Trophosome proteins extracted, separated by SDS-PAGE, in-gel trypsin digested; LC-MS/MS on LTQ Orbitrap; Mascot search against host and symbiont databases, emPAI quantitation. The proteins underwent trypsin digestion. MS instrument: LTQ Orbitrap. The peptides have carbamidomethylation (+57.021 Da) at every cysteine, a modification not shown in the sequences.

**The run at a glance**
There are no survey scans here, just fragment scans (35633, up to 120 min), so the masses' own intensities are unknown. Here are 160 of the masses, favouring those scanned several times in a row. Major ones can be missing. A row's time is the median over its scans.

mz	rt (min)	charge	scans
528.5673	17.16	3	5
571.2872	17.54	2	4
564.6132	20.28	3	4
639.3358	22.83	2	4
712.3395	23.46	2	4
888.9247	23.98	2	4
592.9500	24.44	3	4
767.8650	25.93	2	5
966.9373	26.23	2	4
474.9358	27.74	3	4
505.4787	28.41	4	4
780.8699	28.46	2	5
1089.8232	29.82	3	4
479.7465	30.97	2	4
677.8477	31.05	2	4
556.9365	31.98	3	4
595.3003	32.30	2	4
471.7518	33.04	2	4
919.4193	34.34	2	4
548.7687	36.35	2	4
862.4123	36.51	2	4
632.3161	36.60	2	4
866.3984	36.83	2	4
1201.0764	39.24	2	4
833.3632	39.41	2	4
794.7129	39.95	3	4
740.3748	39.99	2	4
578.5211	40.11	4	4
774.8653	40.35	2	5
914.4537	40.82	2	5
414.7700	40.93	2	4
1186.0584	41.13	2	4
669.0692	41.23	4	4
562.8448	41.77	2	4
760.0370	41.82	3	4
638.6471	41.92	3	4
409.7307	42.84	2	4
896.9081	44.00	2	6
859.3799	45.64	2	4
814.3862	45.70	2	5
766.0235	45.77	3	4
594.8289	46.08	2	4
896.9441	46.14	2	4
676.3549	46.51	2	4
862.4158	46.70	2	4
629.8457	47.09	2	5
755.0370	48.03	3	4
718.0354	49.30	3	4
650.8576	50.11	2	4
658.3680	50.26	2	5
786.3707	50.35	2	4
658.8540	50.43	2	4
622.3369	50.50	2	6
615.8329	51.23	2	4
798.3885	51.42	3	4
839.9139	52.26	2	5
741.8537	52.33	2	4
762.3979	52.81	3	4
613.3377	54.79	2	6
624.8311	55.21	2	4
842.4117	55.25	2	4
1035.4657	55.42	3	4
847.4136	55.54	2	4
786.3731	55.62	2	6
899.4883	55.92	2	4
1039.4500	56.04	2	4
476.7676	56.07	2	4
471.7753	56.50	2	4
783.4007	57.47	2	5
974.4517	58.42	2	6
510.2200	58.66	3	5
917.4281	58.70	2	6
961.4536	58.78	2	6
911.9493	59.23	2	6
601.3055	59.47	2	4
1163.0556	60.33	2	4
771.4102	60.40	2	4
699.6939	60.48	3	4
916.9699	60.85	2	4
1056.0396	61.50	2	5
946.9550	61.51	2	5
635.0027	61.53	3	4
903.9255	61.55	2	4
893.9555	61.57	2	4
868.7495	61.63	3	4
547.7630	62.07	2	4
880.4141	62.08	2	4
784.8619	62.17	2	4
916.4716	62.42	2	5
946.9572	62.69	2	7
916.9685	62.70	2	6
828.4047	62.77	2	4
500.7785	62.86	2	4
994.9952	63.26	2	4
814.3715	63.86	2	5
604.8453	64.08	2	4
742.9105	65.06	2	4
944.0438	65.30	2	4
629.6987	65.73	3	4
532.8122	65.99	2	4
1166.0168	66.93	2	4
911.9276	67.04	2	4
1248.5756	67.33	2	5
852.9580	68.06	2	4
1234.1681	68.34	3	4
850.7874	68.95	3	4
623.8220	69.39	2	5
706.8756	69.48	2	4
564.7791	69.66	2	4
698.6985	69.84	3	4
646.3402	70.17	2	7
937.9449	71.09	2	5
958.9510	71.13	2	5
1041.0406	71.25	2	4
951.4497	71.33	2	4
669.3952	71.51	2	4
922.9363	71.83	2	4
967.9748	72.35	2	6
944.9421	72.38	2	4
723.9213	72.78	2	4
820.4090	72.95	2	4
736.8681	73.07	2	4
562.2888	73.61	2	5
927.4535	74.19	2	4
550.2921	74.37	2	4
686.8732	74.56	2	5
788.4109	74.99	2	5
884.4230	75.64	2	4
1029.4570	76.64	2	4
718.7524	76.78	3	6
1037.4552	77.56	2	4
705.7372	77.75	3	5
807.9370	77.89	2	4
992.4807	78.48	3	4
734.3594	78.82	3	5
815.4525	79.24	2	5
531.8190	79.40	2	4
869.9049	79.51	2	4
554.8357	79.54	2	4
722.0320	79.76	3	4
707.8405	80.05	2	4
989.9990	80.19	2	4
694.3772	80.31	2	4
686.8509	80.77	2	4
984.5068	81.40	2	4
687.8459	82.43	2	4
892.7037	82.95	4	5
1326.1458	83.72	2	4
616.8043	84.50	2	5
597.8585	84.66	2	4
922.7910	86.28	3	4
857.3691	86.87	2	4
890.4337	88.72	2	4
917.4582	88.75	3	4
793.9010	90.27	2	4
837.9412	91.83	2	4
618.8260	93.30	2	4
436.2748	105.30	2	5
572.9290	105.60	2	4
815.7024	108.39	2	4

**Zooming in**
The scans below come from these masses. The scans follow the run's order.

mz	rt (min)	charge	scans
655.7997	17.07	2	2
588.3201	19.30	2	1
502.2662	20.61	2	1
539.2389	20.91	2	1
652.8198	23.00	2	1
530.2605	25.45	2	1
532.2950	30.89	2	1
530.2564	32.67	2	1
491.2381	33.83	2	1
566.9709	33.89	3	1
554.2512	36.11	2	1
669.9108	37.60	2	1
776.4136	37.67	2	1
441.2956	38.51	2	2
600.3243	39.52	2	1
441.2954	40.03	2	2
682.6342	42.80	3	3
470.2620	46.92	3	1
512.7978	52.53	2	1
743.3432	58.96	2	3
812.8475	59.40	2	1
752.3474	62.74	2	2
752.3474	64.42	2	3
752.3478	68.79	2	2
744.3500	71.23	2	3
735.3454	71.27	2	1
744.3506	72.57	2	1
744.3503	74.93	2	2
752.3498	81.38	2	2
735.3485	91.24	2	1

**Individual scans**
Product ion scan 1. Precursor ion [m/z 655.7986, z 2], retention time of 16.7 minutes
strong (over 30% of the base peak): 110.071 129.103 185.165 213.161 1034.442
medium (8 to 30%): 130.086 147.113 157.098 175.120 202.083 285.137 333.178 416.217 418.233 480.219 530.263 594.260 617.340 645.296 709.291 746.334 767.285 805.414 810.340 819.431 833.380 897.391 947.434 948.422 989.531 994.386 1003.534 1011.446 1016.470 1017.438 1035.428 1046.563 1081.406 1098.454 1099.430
Peptide candidates: {"VLSNSTDNM[+15.9949]GEK": 0.99}
Annotation: y1-H2O at 129.10, y1-NH3 at 130.09, y1 at 147.11, a2 at 185.17, internal SN at 202.08, b2 at 213.16, y3 at 333.18, y4-CH4SO at 416.22, y4 at 480.22, y5-CH4SO at 530.26, y5 at 594.26, y6 at 709.29, y7-CH4SO at 746.33, y7 at 810.34, y9-NH3 at 994.39, b10-H2O at 1017.44, y10-CH4SO at 1034.44, b10 at 1035.43, y10-NH3 at 1081.41, y10 at 1098.45

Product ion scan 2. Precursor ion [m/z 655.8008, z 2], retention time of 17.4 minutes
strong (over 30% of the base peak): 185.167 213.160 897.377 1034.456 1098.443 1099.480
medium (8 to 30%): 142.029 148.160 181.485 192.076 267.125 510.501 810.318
Peptide candidates: {"VLSNSTDNM[+15.9949]GEK": 0.90}
Annotation: a2 at 185.17, b2 at 213.16, y7 at 810.32, y8 at 897.38, y10 at 1098.44

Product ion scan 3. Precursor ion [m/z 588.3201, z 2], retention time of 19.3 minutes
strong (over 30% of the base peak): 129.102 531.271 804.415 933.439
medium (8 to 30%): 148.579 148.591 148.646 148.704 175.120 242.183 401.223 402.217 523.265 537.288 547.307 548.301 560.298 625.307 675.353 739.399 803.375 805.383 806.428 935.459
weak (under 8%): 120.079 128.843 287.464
Peptide candidates: {"IKEEQMQIR isolated at M+1": 0.99}
Annotation: y1 at 175.12, b2 at 242.18, y8²⁺ at 531.27, y4 at 547.31, y5 at 675.35, y6 at 804.42, y7 at 933.44

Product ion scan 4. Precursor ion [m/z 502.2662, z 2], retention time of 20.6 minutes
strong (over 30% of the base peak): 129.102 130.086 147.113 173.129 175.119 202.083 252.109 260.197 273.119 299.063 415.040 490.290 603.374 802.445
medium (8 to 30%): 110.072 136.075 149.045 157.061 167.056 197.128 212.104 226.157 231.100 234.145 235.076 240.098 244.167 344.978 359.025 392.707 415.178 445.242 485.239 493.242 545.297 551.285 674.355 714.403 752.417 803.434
Peptide candidates: {"NHYLESIK": 0.90}
Annotation: imm H at 110.07, y1-H2O at 129.10, y1-NH3 at 130.09, imm Y at 136.08, y1 at 147.11, b2 at 252.11, y2 at 260.20, y7²⁺ at 445.24, y6 at 752.42

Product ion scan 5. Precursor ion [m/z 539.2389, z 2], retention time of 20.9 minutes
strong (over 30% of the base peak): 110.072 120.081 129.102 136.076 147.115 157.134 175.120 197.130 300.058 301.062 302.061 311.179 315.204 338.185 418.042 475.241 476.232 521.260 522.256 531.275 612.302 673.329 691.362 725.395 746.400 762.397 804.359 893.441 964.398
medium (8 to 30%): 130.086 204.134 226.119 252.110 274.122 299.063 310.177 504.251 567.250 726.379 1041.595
Peptide candidates: {"ICMNEDPAK": 0.80, "none of these": 0.20}
Annotation: y1-H2O at 129.10, y1-NH3 at 130.09, y1 at 147.12, b2 at 274.12, y3 at 315.20, y7 at 804.36, y8 at 964.40

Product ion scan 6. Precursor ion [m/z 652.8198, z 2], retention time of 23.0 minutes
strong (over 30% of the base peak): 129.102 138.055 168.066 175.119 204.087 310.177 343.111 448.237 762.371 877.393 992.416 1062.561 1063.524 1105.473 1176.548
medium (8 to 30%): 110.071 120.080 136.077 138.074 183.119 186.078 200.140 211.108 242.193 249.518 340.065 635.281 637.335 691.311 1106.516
Peptide candidates: {"KAIDDAQDSWR": 0.99}
Annotation: y1 at 175.12, b2 at 200.14, y3 at 448.24, y5 at 691.31, y6 at 762.37, y7 at 877.39, y8 at 992.42, y9 at 1105.47, y10 at 1176.55

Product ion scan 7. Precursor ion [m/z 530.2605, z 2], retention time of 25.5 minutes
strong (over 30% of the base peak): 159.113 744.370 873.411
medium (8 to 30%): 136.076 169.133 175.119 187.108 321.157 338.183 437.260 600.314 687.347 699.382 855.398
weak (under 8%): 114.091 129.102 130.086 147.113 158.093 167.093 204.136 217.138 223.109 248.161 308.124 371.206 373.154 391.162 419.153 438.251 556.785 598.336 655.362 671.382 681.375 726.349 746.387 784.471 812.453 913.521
Peptide candidates: {"SVEGSYVYR": 0.99}
Annotation: imm Y at 136.08, y1-NH3 at 158.09, a2 at 159.11, y1 at 175.12, b2 at 187.11, internal GSY at 308.12, y2-NH3 at 321.16, y2 at 338.18, y4 at 600.31, y5 at 687.35, y6 at 744.37, y7-H2O at 855.40, y7 at 873.41

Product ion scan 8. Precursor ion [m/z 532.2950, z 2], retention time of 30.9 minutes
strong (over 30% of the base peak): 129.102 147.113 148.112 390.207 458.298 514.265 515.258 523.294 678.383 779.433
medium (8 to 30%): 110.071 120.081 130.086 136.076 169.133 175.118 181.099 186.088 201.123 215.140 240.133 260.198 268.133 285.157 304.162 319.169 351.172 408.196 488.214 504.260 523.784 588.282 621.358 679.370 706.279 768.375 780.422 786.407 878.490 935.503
Peptide candidates: {"QGVTGYPTLK": 0.99}
Annotation: y1-H2O at 129.10, y1-NH3 at 130.09, imm Y at 136.08, y1 at 147.11, b2 at 186.09, internal VT at 201.12, internal TL at 215.14, y2 at 260.20, b3-NH3 at 268.13, b3 at 285.16, y4 at 458.30, prec-H2O²⁺ at 523.29, prec-NH3²⁺ at 523.78, b6-H2O at 588.28, y5 at 621.36, y6 at 678.38, y7 at 779.43, y8 at 878.49

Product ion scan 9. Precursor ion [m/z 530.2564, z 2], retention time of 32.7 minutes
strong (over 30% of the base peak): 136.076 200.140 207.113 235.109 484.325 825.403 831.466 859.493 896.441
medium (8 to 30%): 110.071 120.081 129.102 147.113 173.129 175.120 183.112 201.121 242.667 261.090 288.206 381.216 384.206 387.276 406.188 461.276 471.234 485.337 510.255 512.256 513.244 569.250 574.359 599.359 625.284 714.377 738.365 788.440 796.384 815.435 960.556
Peptide candidates: {"YASLDEYAK": 0.99}
Annotation: y1-H2O at 129.10, imm Y at 136.08, y1 at 147.11, y2-H2O at 200.14, y2-NH3 at 201.12, a2 at 207.11, b2 at 235.11, y3 at 381.22, y4 at 510.26, y5 at 625.28, y6 at 738.37, y7 at 825.40, y8 at 896.44

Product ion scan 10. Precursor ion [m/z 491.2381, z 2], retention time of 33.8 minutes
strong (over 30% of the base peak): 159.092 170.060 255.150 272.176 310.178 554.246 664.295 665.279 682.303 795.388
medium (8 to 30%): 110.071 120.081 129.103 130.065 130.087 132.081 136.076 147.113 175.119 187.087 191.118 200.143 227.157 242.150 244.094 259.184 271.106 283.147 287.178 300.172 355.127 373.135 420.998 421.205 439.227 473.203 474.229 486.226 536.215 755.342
Peptide candidates: {"WLQDEYK": 0.99}
Annotation: y1-H2O at 129.10, y1-NH3 at 130.09, imm Y at 136.08, y1 at 147.11, imm W at 159.09, internal LQ at 242.15, internal QD at 244.09, a2 at 272.18, b2 at 300.17, y2 at 310.18, internal QDE-H2O at 355.13, internal QDE at 373.14, y3-H2O at 421.21, y4 at 554.25, y5-H2O at 664.30, y5-NH3 at 665.28, y5 at 682.30, y6 at 795.39

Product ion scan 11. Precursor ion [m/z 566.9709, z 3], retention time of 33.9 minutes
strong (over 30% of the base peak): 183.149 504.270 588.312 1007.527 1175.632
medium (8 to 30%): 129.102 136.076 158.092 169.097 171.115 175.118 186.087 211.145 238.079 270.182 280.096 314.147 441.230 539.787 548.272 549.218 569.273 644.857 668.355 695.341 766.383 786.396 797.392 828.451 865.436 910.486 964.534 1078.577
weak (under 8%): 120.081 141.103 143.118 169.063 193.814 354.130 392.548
Peptide candidates: {"NAQPLPAPLEVQHER": 0.99}
Annotation: internal PA-CO at 141.10, a2 at 158.09, b2-NH3 at 169.06, internal PA at 169.10, y1 at 175.12, internal PL-CO at 183.15, b2 at 186.09, internal PL at 211.15, b3 at 314.15, y8²⁺ at 504.27, y9²⁺ at 539.79, y4 at 569.27, y10²⁺ at 588.31, y11²⁺ at 644.86, y5 at 668.36, y6 at 797.39, y7 at 910.49, y8 at 1007.53, y9 at 1078.58, y10 at 1175.63

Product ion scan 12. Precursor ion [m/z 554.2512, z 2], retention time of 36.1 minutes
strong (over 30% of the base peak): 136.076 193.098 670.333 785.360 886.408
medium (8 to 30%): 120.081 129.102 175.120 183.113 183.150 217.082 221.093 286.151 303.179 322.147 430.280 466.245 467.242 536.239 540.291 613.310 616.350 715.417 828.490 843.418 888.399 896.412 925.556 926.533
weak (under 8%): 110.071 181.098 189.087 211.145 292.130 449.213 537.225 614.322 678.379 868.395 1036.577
Peptide candidates: {"GYTDGFYQR isolated at M+1": 0.99}
Annotation: imm F at 120.08, imm Y at 136.08, y1 at 175.12, internal TD-CO at 189.09, a2 at 193.10, internal TD at 217.08, b2 at 221.09, y2-NH3 at 286.15, internal YQ at 292.13, y2 at 303.18, y3-NH3 at 449.21, y3 at 466.25, y4 at 613.31, y5 at 670.33, y6 at 785.36, y7-H2O at 868.40, y7 at 886.41

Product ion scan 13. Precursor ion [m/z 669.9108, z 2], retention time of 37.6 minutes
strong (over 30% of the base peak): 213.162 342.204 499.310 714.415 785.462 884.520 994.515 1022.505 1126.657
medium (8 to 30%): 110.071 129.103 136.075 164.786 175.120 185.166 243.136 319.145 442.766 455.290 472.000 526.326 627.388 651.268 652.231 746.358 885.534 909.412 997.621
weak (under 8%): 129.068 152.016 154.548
Peptide candidates: {"VLELVASKPNLR": 0.99}
Annotation: y1 at 175.12, a2 at 185.17, b2 at 213.16, internal LE at 243.14, b3 at 342.20, y8²⁺ at 442.77, b4 at 455.29, y9²⁺ at 499.31, y5 at 627.39, y6 at 714.42, y7 at 785.46, y8 at 884.52, y9 at 997.62, y10 at 1126.66

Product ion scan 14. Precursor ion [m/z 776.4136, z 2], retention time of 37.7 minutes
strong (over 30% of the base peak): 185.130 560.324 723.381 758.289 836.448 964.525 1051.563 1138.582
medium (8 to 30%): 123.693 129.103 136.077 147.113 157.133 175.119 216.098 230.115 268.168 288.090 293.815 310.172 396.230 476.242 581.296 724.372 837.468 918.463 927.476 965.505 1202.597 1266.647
Peptide candidates: {"LATQSSQLYGTNLR": 0.99}
Annotation: imm Y at 136.08, a2 at 157.13, y1 at 175.12, b2 at 185.13, internal QS at 216.10, internal TQ at 230.12, b3-H2O at 268.17, b4-H2O at 396.23, y5 at 560.32, y6 at 723.38, y7 at 836.45, y8 at 964.53, y9 at 1051.56, y10 at 1138.58, y11 at 1266.65

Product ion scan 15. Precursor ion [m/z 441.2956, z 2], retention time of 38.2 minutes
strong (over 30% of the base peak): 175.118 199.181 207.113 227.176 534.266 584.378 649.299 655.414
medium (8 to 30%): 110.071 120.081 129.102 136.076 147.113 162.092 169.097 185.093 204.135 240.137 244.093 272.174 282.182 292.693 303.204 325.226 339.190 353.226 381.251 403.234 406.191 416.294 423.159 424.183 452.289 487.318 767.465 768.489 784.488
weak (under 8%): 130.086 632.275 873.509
Peptide candidates: {"LIAPALVGK": 0.99}
Annotation: y1-H2O at 129.10, y1-NH3 at 130.09, y1 at 147.11, a2 at 199.18, y2 at 204.14, b2 at 227.18, internal APA at 240.14, internal IAP at 282.18, y6²⁺ at 292.69, y3 at 303.20, internal PALV at 381.25, y6 at 584.38, y7 at 655.41

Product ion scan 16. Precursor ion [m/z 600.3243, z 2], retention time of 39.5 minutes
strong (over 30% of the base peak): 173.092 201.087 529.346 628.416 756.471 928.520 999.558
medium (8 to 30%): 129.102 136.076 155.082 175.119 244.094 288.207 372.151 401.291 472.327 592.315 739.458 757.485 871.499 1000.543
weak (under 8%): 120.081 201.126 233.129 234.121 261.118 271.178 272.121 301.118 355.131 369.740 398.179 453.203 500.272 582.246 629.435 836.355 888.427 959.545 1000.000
Peptide candidates: {"AEAGDQVGALIR": 0.99}
Annotation: a2 at 173.09, y1 at 175.12, b2 at 201.09, internal DQ at 244.09, y2-NH3 at 271.18, b3 at 272.12, y2 at 288.21, internal AGDQ at 372.15, y3 at 401.29, y4 at 472.33, y5 at 529.35, y6 at 628.42, y7 at 756.47, y8 at 871.50, y9 at 928.52, y10 at 999.56

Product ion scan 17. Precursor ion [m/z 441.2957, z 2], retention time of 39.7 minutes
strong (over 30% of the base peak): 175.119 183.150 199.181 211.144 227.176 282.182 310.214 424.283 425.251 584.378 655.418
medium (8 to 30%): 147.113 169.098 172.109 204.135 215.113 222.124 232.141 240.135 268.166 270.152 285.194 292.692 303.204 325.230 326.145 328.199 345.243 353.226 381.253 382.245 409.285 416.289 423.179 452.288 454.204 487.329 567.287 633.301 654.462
Same precursor as scan 15, but 2 min later. Recurring here: that scan's b2, y1, y2, y3, y6, y6²⁺ and y7.
Peptide candidates: {"LIAPALVGK": 0.99}
Annotation: y1 at 147.11, a2 at 199.18, y2 at 204.14, b2 at 227.18, internal APA at 240.14, internal IAP at 282.18, y3-H2O at 285.19, y6²⁺ at 292.69, y3 at 303.20, internal PALV at 381.25, y4 at 416.29, y5 at 487.33, y6 at 584.38, y7 at 655.42
Looks chimeric with: TSHQLVPIVVVK (3+), giving b3 at 326.15, b4 at 454.20, b5 at 567.29, y6 at 654.46

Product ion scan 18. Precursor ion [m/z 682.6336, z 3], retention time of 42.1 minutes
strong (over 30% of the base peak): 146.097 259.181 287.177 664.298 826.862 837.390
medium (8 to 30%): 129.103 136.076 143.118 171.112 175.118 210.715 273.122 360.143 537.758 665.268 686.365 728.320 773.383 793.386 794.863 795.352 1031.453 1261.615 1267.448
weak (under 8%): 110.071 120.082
Peptide candidates: unidentified

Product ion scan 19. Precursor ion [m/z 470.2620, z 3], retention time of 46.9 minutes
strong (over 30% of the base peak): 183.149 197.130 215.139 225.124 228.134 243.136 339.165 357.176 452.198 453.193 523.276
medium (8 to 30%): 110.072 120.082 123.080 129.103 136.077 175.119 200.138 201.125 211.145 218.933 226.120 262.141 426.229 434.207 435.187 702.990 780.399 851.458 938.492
Peptide candidates: {"LPIFSASGLPHNR": 0.99}
Annotation: imm H at 110.07, imm F at 120.08, y1 at 175.12, a2 at 183.15, b2 at 211.15, y4²⁺ at 262.14, y3 at 426.23, y4 at 523.28, y7 at 780.40, y8 at 851.46, y9 at 938.49

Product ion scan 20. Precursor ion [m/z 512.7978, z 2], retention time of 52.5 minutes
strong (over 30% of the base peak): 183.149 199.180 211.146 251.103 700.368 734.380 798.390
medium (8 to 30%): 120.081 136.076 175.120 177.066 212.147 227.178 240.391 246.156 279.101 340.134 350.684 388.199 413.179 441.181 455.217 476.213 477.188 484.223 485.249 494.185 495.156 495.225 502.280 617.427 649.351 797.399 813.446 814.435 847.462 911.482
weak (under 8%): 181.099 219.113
Peptide candidates: {"LPLPELDAR isolated at M+1": 0.95}
Annotation: y1 at 175.12, a2 at 183.15, b2 at 211.15, b2 13C at 212.15, y2 at 246.16, y6²⁺ at 350.68, internal PELD at 455.22, y6 at 700.37, y7 at 813.45

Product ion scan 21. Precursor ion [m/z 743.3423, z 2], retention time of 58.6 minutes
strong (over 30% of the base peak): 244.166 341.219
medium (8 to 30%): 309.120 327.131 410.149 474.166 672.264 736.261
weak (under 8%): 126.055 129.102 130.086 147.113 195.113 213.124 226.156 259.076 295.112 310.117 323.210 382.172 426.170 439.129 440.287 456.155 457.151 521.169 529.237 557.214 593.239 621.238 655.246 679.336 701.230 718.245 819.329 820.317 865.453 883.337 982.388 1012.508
Peptide candidates: {"[-17.0265]-QSQM[+15.9949]FDFYVPPK": 0.99}
Annotation: y1-H2O at 129.10, y1-NH3 at 130.09, y1 at 147.11, internal PP at 195.11, y2-H2O at 226.16, y2 at 244.17, internal M[+15.9949]F at 295.11, b3-H2O at 309.12, y3-H2O at 323.21, b3 at 327.13, y3 at 341.22, internal DFY at 426.17, y4 at 440.29, b4-H2O at 456.16, b4 at 474.17, a5 at 593.24, b5 at 621.24, b6-CH4SO at 672.26, b6-H2O at 718.25, b6 at 736.26, b7-CH4SO at 819.33, y7 at 865.45, b7 at 883.34, y8 at 1012.51

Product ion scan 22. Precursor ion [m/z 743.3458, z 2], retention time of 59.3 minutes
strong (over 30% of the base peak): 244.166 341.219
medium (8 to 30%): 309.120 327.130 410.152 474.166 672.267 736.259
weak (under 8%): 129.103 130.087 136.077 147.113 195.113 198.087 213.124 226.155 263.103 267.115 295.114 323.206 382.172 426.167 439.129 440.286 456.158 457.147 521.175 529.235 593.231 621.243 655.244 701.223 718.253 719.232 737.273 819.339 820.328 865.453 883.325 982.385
The same precursor as scan 21. The peaks in common include that scan's b5, b6, b7, y1, y2, y3, y4 and y7.
Peptide candidates: {"[-17.0265]-QSQM[+15.9949]FDFYVPPK": 0.90}
Annotation: y1-H2O at 129.10, y1-NH3 at 130.09, imm Y at 136.08, y1 at 147.11, internal PP at 195.11, y2-H2O at 226.16, y2 at 244.17, internal FD at 263.10, b3-H2O at 309.12, y3-H2O at 323.21, b3 at 327.13, y3 at 341.22, internal DFY at 426.17, y4 at 440.29, b4-H2O at 456.16, b4 at 474.17, b5 at 621.24, b6-CH4SO at 672.27, b6-H2O at 718.25, b6-NH3 at 719.23, b6 at 736.26, y7 at 865.45, b7 at 883.33

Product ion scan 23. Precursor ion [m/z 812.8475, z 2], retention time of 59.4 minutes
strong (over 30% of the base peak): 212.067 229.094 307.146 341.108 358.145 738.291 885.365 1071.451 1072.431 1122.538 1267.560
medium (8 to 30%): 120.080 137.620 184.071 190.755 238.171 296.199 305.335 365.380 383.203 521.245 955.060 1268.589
Peptide candidates: {"NNEPVWFGCDVCK": 0.99}
Annotation: imm F at 120.08, b2-NH3 at 212.07, b2 at 229.09, y2 at 307.15, b3-NH3 at 341.11, y4 at 521.25, y6 at 738.29, y7 at 885.37, y8 at 1071.45, y10 at 1267.56

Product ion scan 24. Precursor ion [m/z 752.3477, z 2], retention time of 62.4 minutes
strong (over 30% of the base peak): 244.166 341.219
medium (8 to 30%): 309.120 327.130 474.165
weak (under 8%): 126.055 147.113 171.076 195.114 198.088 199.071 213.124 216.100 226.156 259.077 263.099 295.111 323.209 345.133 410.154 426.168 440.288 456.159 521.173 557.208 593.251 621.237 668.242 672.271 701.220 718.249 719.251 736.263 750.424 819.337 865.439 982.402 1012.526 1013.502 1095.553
Compared with scan 22, the neutral mass is about 18.00 Da heavier. Recurring here: scan 22's y1, y2, y3, y4 and y7.
Peptide candidates: {"QSQ[+0.9840]M[+15.9949]FDFYVPPK": 0.75, "QSQM[+15.9949]FDFYVPPK isolated at M+1": 0.10, "Q[+0.9840]SQM[+15.9949]FDFYVPPK": 0.05}
Annotation (first sequence): y1 at 147.11, internal PP at 195.11, b2-H2O at 198.09, b2-NH3 at 199.07, b2 at 216.10, y2-H2O at 226.16, y2 at 244.17, internal M[+15.9949]F at 295.11, y3-H2O at 323.21, b3-H2O at 327.13, y3 at 341.22, internal DFY at 426.17, y4 at 440.29, b4-H2O at 474.17, internal M[+15.9949]FDF at 557.21, b5-H2O at 621.24, b6-H2O at 736.26, y6 at 750.42, y7 at 865.44, y8 at 1012.53, y9-CH4SO at 1095.55

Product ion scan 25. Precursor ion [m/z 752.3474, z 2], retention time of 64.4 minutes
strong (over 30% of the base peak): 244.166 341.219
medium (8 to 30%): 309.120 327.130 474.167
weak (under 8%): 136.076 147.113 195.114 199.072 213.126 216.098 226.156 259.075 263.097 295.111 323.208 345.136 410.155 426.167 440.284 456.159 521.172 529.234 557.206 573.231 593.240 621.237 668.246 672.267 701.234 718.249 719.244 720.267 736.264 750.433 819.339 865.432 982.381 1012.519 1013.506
Compared with scan 22, this peptide measures about 18.00 Da heavier. Shared peaks include that scan's y1, y2, y3 and y4. Moved by the same mass: scan 22's b3 to 345.14.
Peptide candidates: {"QSQ[+0.9840]M[+15.9949]FDFYVPPK": 0.60, "Q[+0.9840]SQM[+15.9949]FDFYVPPK": 0.40}
Annotation (first sequence): imm Y at 136.08, y1 at 147.11, internal PP at 195.11, b2-NH3 at 199.07, b2 at 216.10, y2-H2O at 226.16, y2 at 244.17, internal M[+15.9949]F at 295.11, y3-H2O at 323.21, b3-H2O at 327.13, y3 at 341.22, b3 at 345.14, internal DFY at 426.17, y4 at 440.28, b4-H2O at 474.17, internal M[+15.9949]FDF at 557.21, internal FDFY at 573.23, b5-H2O at 621.24, b6-H2O at 736.26, y6 at 750.43, y7 at 865.43, y8 at 1012.52

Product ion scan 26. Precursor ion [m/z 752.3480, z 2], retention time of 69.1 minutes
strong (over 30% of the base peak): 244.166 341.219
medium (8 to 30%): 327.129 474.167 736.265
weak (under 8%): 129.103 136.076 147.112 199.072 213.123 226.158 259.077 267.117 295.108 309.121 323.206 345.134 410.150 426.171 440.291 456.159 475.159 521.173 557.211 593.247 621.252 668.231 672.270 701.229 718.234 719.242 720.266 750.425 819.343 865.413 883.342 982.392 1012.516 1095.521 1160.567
Against scan 22, the neutral mass is about 18.00 Da heavier. The peaks in common include that scan's y1, y2, y3 and y4. Shifted by that mass: scan 22's b3 to 345.13.
Peptide candidates: {"Q[+0.9840]SQM[+15.9949]FDFYVPPK": 0.60, "QSQ[+0.9840]M[+15.9949]FDFYVPPK": 0.30}
Annotation (first sequence): y1-H2O at 129.10, imm Y at 136.08, y1 at 147.11, b2-H2O at 199.07, y2 at 244.17, y3-H2O at 323.21, b3-H2O at 327.13, y3 at 341.22, b3 at 345.13, y4 at 440.29, b4-H2O at 474.17, internal M[+15.9949]FDF at 557.21, b6-H2O at 736.27, y6 at 750.43, b7-H2O at 883.34, y8 at 1012.52

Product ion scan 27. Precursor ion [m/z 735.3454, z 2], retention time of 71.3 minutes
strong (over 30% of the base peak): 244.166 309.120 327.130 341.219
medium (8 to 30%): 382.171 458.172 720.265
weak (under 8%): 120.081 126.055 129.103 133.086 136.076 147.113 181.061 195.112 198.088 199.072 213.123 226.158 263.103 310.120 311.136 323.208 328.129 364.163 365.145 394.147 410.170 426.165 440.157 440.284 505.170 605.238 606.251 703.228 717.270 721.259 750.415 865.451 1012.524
Compared with scan 21, this peptide measures about 15.99 Da lighter. Shared peaks include that scan's b3, y1, y2, y3, y4, y7 and y8. Moved by the same mass: that scan's b4 to 458.17, b5 to 605.24, b6 to 720.27.
Peptide candidates: {"[-17.0265]-QSQMFDFYVPPK": 0.99}
Annotation: imm F at 120.08, y1-H2O at 129.10, imm Y at 136.08, y1 at 147.11, b2-H2O at 181.06, internal PP at 195.11, b2 at 199.07, y2 at 244.17, internal FD at 263.10, b3-H2O at 309.12, y3-H2O at 323.21, b3 at 327.13, y3 at 341.22, internal FDF at 410.17, internal DFY at 426.17, b4-H2O at 440.16, y4 at 440.28, b4 at 458.17, b5 at 605.24, b6 at 720.27, y6 at 750.42, y7 at 865.45, y8 at 1012.52

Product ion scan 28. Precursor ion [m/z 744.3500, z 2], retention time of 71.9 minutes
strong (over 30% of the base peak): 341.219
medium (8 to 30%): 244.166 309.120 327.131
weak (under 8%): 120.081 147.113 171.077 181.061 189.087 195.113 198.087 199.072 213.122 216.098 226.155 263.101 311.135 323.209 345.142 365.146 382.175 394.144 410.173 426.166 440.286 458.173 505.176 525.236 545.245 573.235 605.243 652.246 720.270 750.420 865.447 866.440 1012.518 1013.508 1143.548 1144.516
Relative to scan 27, the neutral mass is about 18.01 Da heavier. The peaks in common include that scan's y1, y2, y3, y4, y6, y7 and y8. Shifted by that mass: that scan's b3 to 345.14.
Peptide candidates: {"QSQ[+0.9840]MFDFYVPPK": 0.85, "Q[+0.9840]SQMFDFYVPPK": 0.15}
Annotation (first sequence): imm F at 120.08, y1 at 147.11, internal PP at 195.11, b2-H2O at 198.09, b2-NH3 at 199.07, b2 at 216.10, y2-H2O at 226.16, y2 at 244.17, internal FD at 263.10, y3-H2O at 323.21, b3-H2O at 327.13, y3 at 341.22, b3 at 345.14, internal MFD at 394.14, internal FDF at 410.17, internal DFY at 426.17, y4 at 440.29, b4-H2O at 458.17, internal DFYV at 525.24, internal FDFY at 573.24, b5-H2O at 605.24, b6-H2O at 720.27, y6 at 750.42, y7 at 865.45, y8 at 1012.52, y9 at 1143.55

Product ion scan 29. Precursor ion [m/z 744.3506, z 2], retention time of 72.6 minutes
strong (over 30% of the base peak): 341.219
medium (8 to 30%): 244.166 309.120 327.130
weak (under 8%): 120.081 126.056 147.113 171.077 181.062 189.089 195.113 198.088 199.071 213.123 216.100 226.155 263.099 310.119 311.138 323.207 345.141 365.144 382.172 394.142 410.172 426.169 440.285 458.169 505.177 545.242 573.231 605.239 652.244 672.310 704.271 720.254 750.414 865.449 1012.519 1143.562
The same precursor as scan 28. Shared peaks include that scan's y1, y2, y3, y4, y6, y7, y8 and y9.
Peptide candidates: {"QSQ[+0.9840]MFDFYVPPK": 0.80, "Q[+0.9840]SQMFDFYVPPK": 0.10}
Annotation (first sequence): imm F at 120.08, y1 at 147.11, internal PP at 195.11, b2-H2O at 198.09, b2-NH3 at 199.07, b2 at 216.10, y2-H2O at 226.16, y2 at 244.17, internal FY at 311.14, y3-H2O at 323.21, b3-H2O at 327.13, y3 at 341.22, b3 at 345.14, internal MFD at 394.14, internal FDF at 410.17, internal DFY at 426.17, y4 at 440.29, b4-H2O at 458.17, b5-H2O at 605.24, y6 at 750.41, y7 at 865.45, y8 at 1012.52, y9 at 1143.56

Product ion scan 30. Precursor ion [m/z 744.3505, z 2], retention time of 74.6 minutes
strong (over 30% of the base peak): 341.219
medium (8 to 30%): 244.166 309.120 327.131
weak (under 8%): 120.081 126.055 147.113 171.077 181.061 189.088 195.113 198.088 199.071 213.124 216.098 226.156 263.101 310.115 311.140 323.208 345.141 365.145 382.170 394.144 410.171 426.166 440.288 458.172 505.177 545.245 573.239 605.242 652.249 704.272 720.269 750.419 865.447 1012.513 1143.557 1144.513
The same precursor as scan 28, but 3 min later. Recurring here: scan 28's y1, y2, y3, y4, y6, y7, y8 and y9.
Peptide candidates: {"QSQ[+0.9840]MFDFYVPPK": 0.90, "Q[+0.9840]SQMFDFYVPPK": 0.10}
Annotation (first sequence): imm F at 120.08, y1 at 147.11, internal PP at 195.11, b2-H2O at 198.09, b2-NH3 at 199.07, b2 at 216.10, y2-H2O at 226.16, y2 at 244.17, internal FD at 263.10, internal FY at 311.14, y3-H2O at 323.21, b3-H2O at 327.13, y3 at 341.22, b3 at 345.14, internal MFD at 394.14, internal FDF at 410.17, internal DFY at 426.17, y4 at 440.29, b4-H2O at 458.17, internal FDFY at 573.24, b5-H2O at 605.24, b6-H2O at 720.27, y6 at 750.42, y7 at 865.45, y8 at 1012.51, y9 at 1143.56

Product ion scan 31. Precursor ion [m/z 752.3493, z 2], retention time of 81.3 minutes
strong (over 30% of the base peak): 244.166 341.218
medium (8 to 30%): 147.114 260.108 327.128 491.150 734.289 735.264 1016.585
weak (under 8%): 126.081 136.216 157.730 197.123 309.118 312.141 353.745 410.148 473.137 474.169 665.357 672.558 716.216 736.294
Peptide candidates: no peptide assigned

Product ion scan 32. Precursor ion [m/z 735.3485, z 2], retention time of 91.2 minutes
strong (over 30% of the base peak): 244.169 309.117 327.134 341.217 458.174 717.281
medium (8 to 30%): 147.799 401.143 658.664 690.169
The same precursor as scan 27, but 20 min later. Recurring here: scan 27's b3, b4, y2 and y3.
Peptide candidates: {"[-17.0265]-QSQMFDFYVPPK": 0.90}
Annotation: y2 at 244.17, b3-H2O at 309.12, b3 at 327.13, y3 at 341.22, b4 at 458.17

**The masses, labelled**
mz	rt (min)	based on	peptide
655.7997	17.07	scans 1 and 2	VLSNSTDNM[+15.9949]GEK
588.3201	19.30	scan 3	IKEEQMQIR isolated at M+1
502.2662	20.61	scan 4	NHYLESIK
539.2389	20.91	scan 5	ICMNEDPAK (uncertain)
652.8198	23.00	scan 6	KAIDDAQDSWR
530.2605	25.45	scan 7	SVEGSYVYR
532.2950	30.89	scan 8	QGVTGYPTLK
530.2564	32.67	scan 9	YASLDEYAK
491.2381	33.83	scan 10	WLQDEYK
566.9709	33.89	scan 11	NAQPLPAPLEVQHER
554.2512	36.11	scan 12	GYTDGFYQR isolated at M+1
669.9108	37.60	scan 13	VLELVASKPNLR
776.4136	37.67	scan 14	LATQSSQLYGTNLR
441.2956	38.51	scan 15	LIAPALVGK
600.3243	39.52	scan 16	AEAGDQVGALIR
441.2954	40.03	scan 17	LIAPALVGK
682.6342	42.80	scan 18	unlabelled
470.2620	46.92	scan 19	LPIFSASGLPHNR
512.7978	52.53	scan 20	LPLPELDAR isolated at M+1
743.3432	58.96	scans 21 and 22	[-17.0265]-QSQM[+15.9949]FDFYVPPK
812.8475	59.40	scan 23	NNEPVWFGCDVCK
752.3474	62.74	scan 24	QSQ[+0.9840]M[+15.9949]FDFYVPPK (modification uncertain)
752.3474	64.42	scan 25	QSQ[+0.9840]M[+15.9949]FDFYVPPK (site uncertain)
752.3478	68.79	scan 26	Q[+0.9840]SQM[+15.9949]FDFYVPPK (uncertain)
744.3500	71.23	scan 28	QSQ[+0.9840]MFDFYVPPK (site uncertain)
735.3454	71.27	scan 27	[-17.0265]-QSQMFDFYVPPK
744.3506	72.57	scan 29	QSQ[+0.9840]MFDFYVPPK (uncertain)
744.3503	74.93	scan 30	QSQ[+0.9840]MFDFYVPPK (site uncertain)
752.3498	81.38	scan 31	unlabelled
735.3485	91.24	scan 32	[-17.0265]-QSQMFDFYVPPK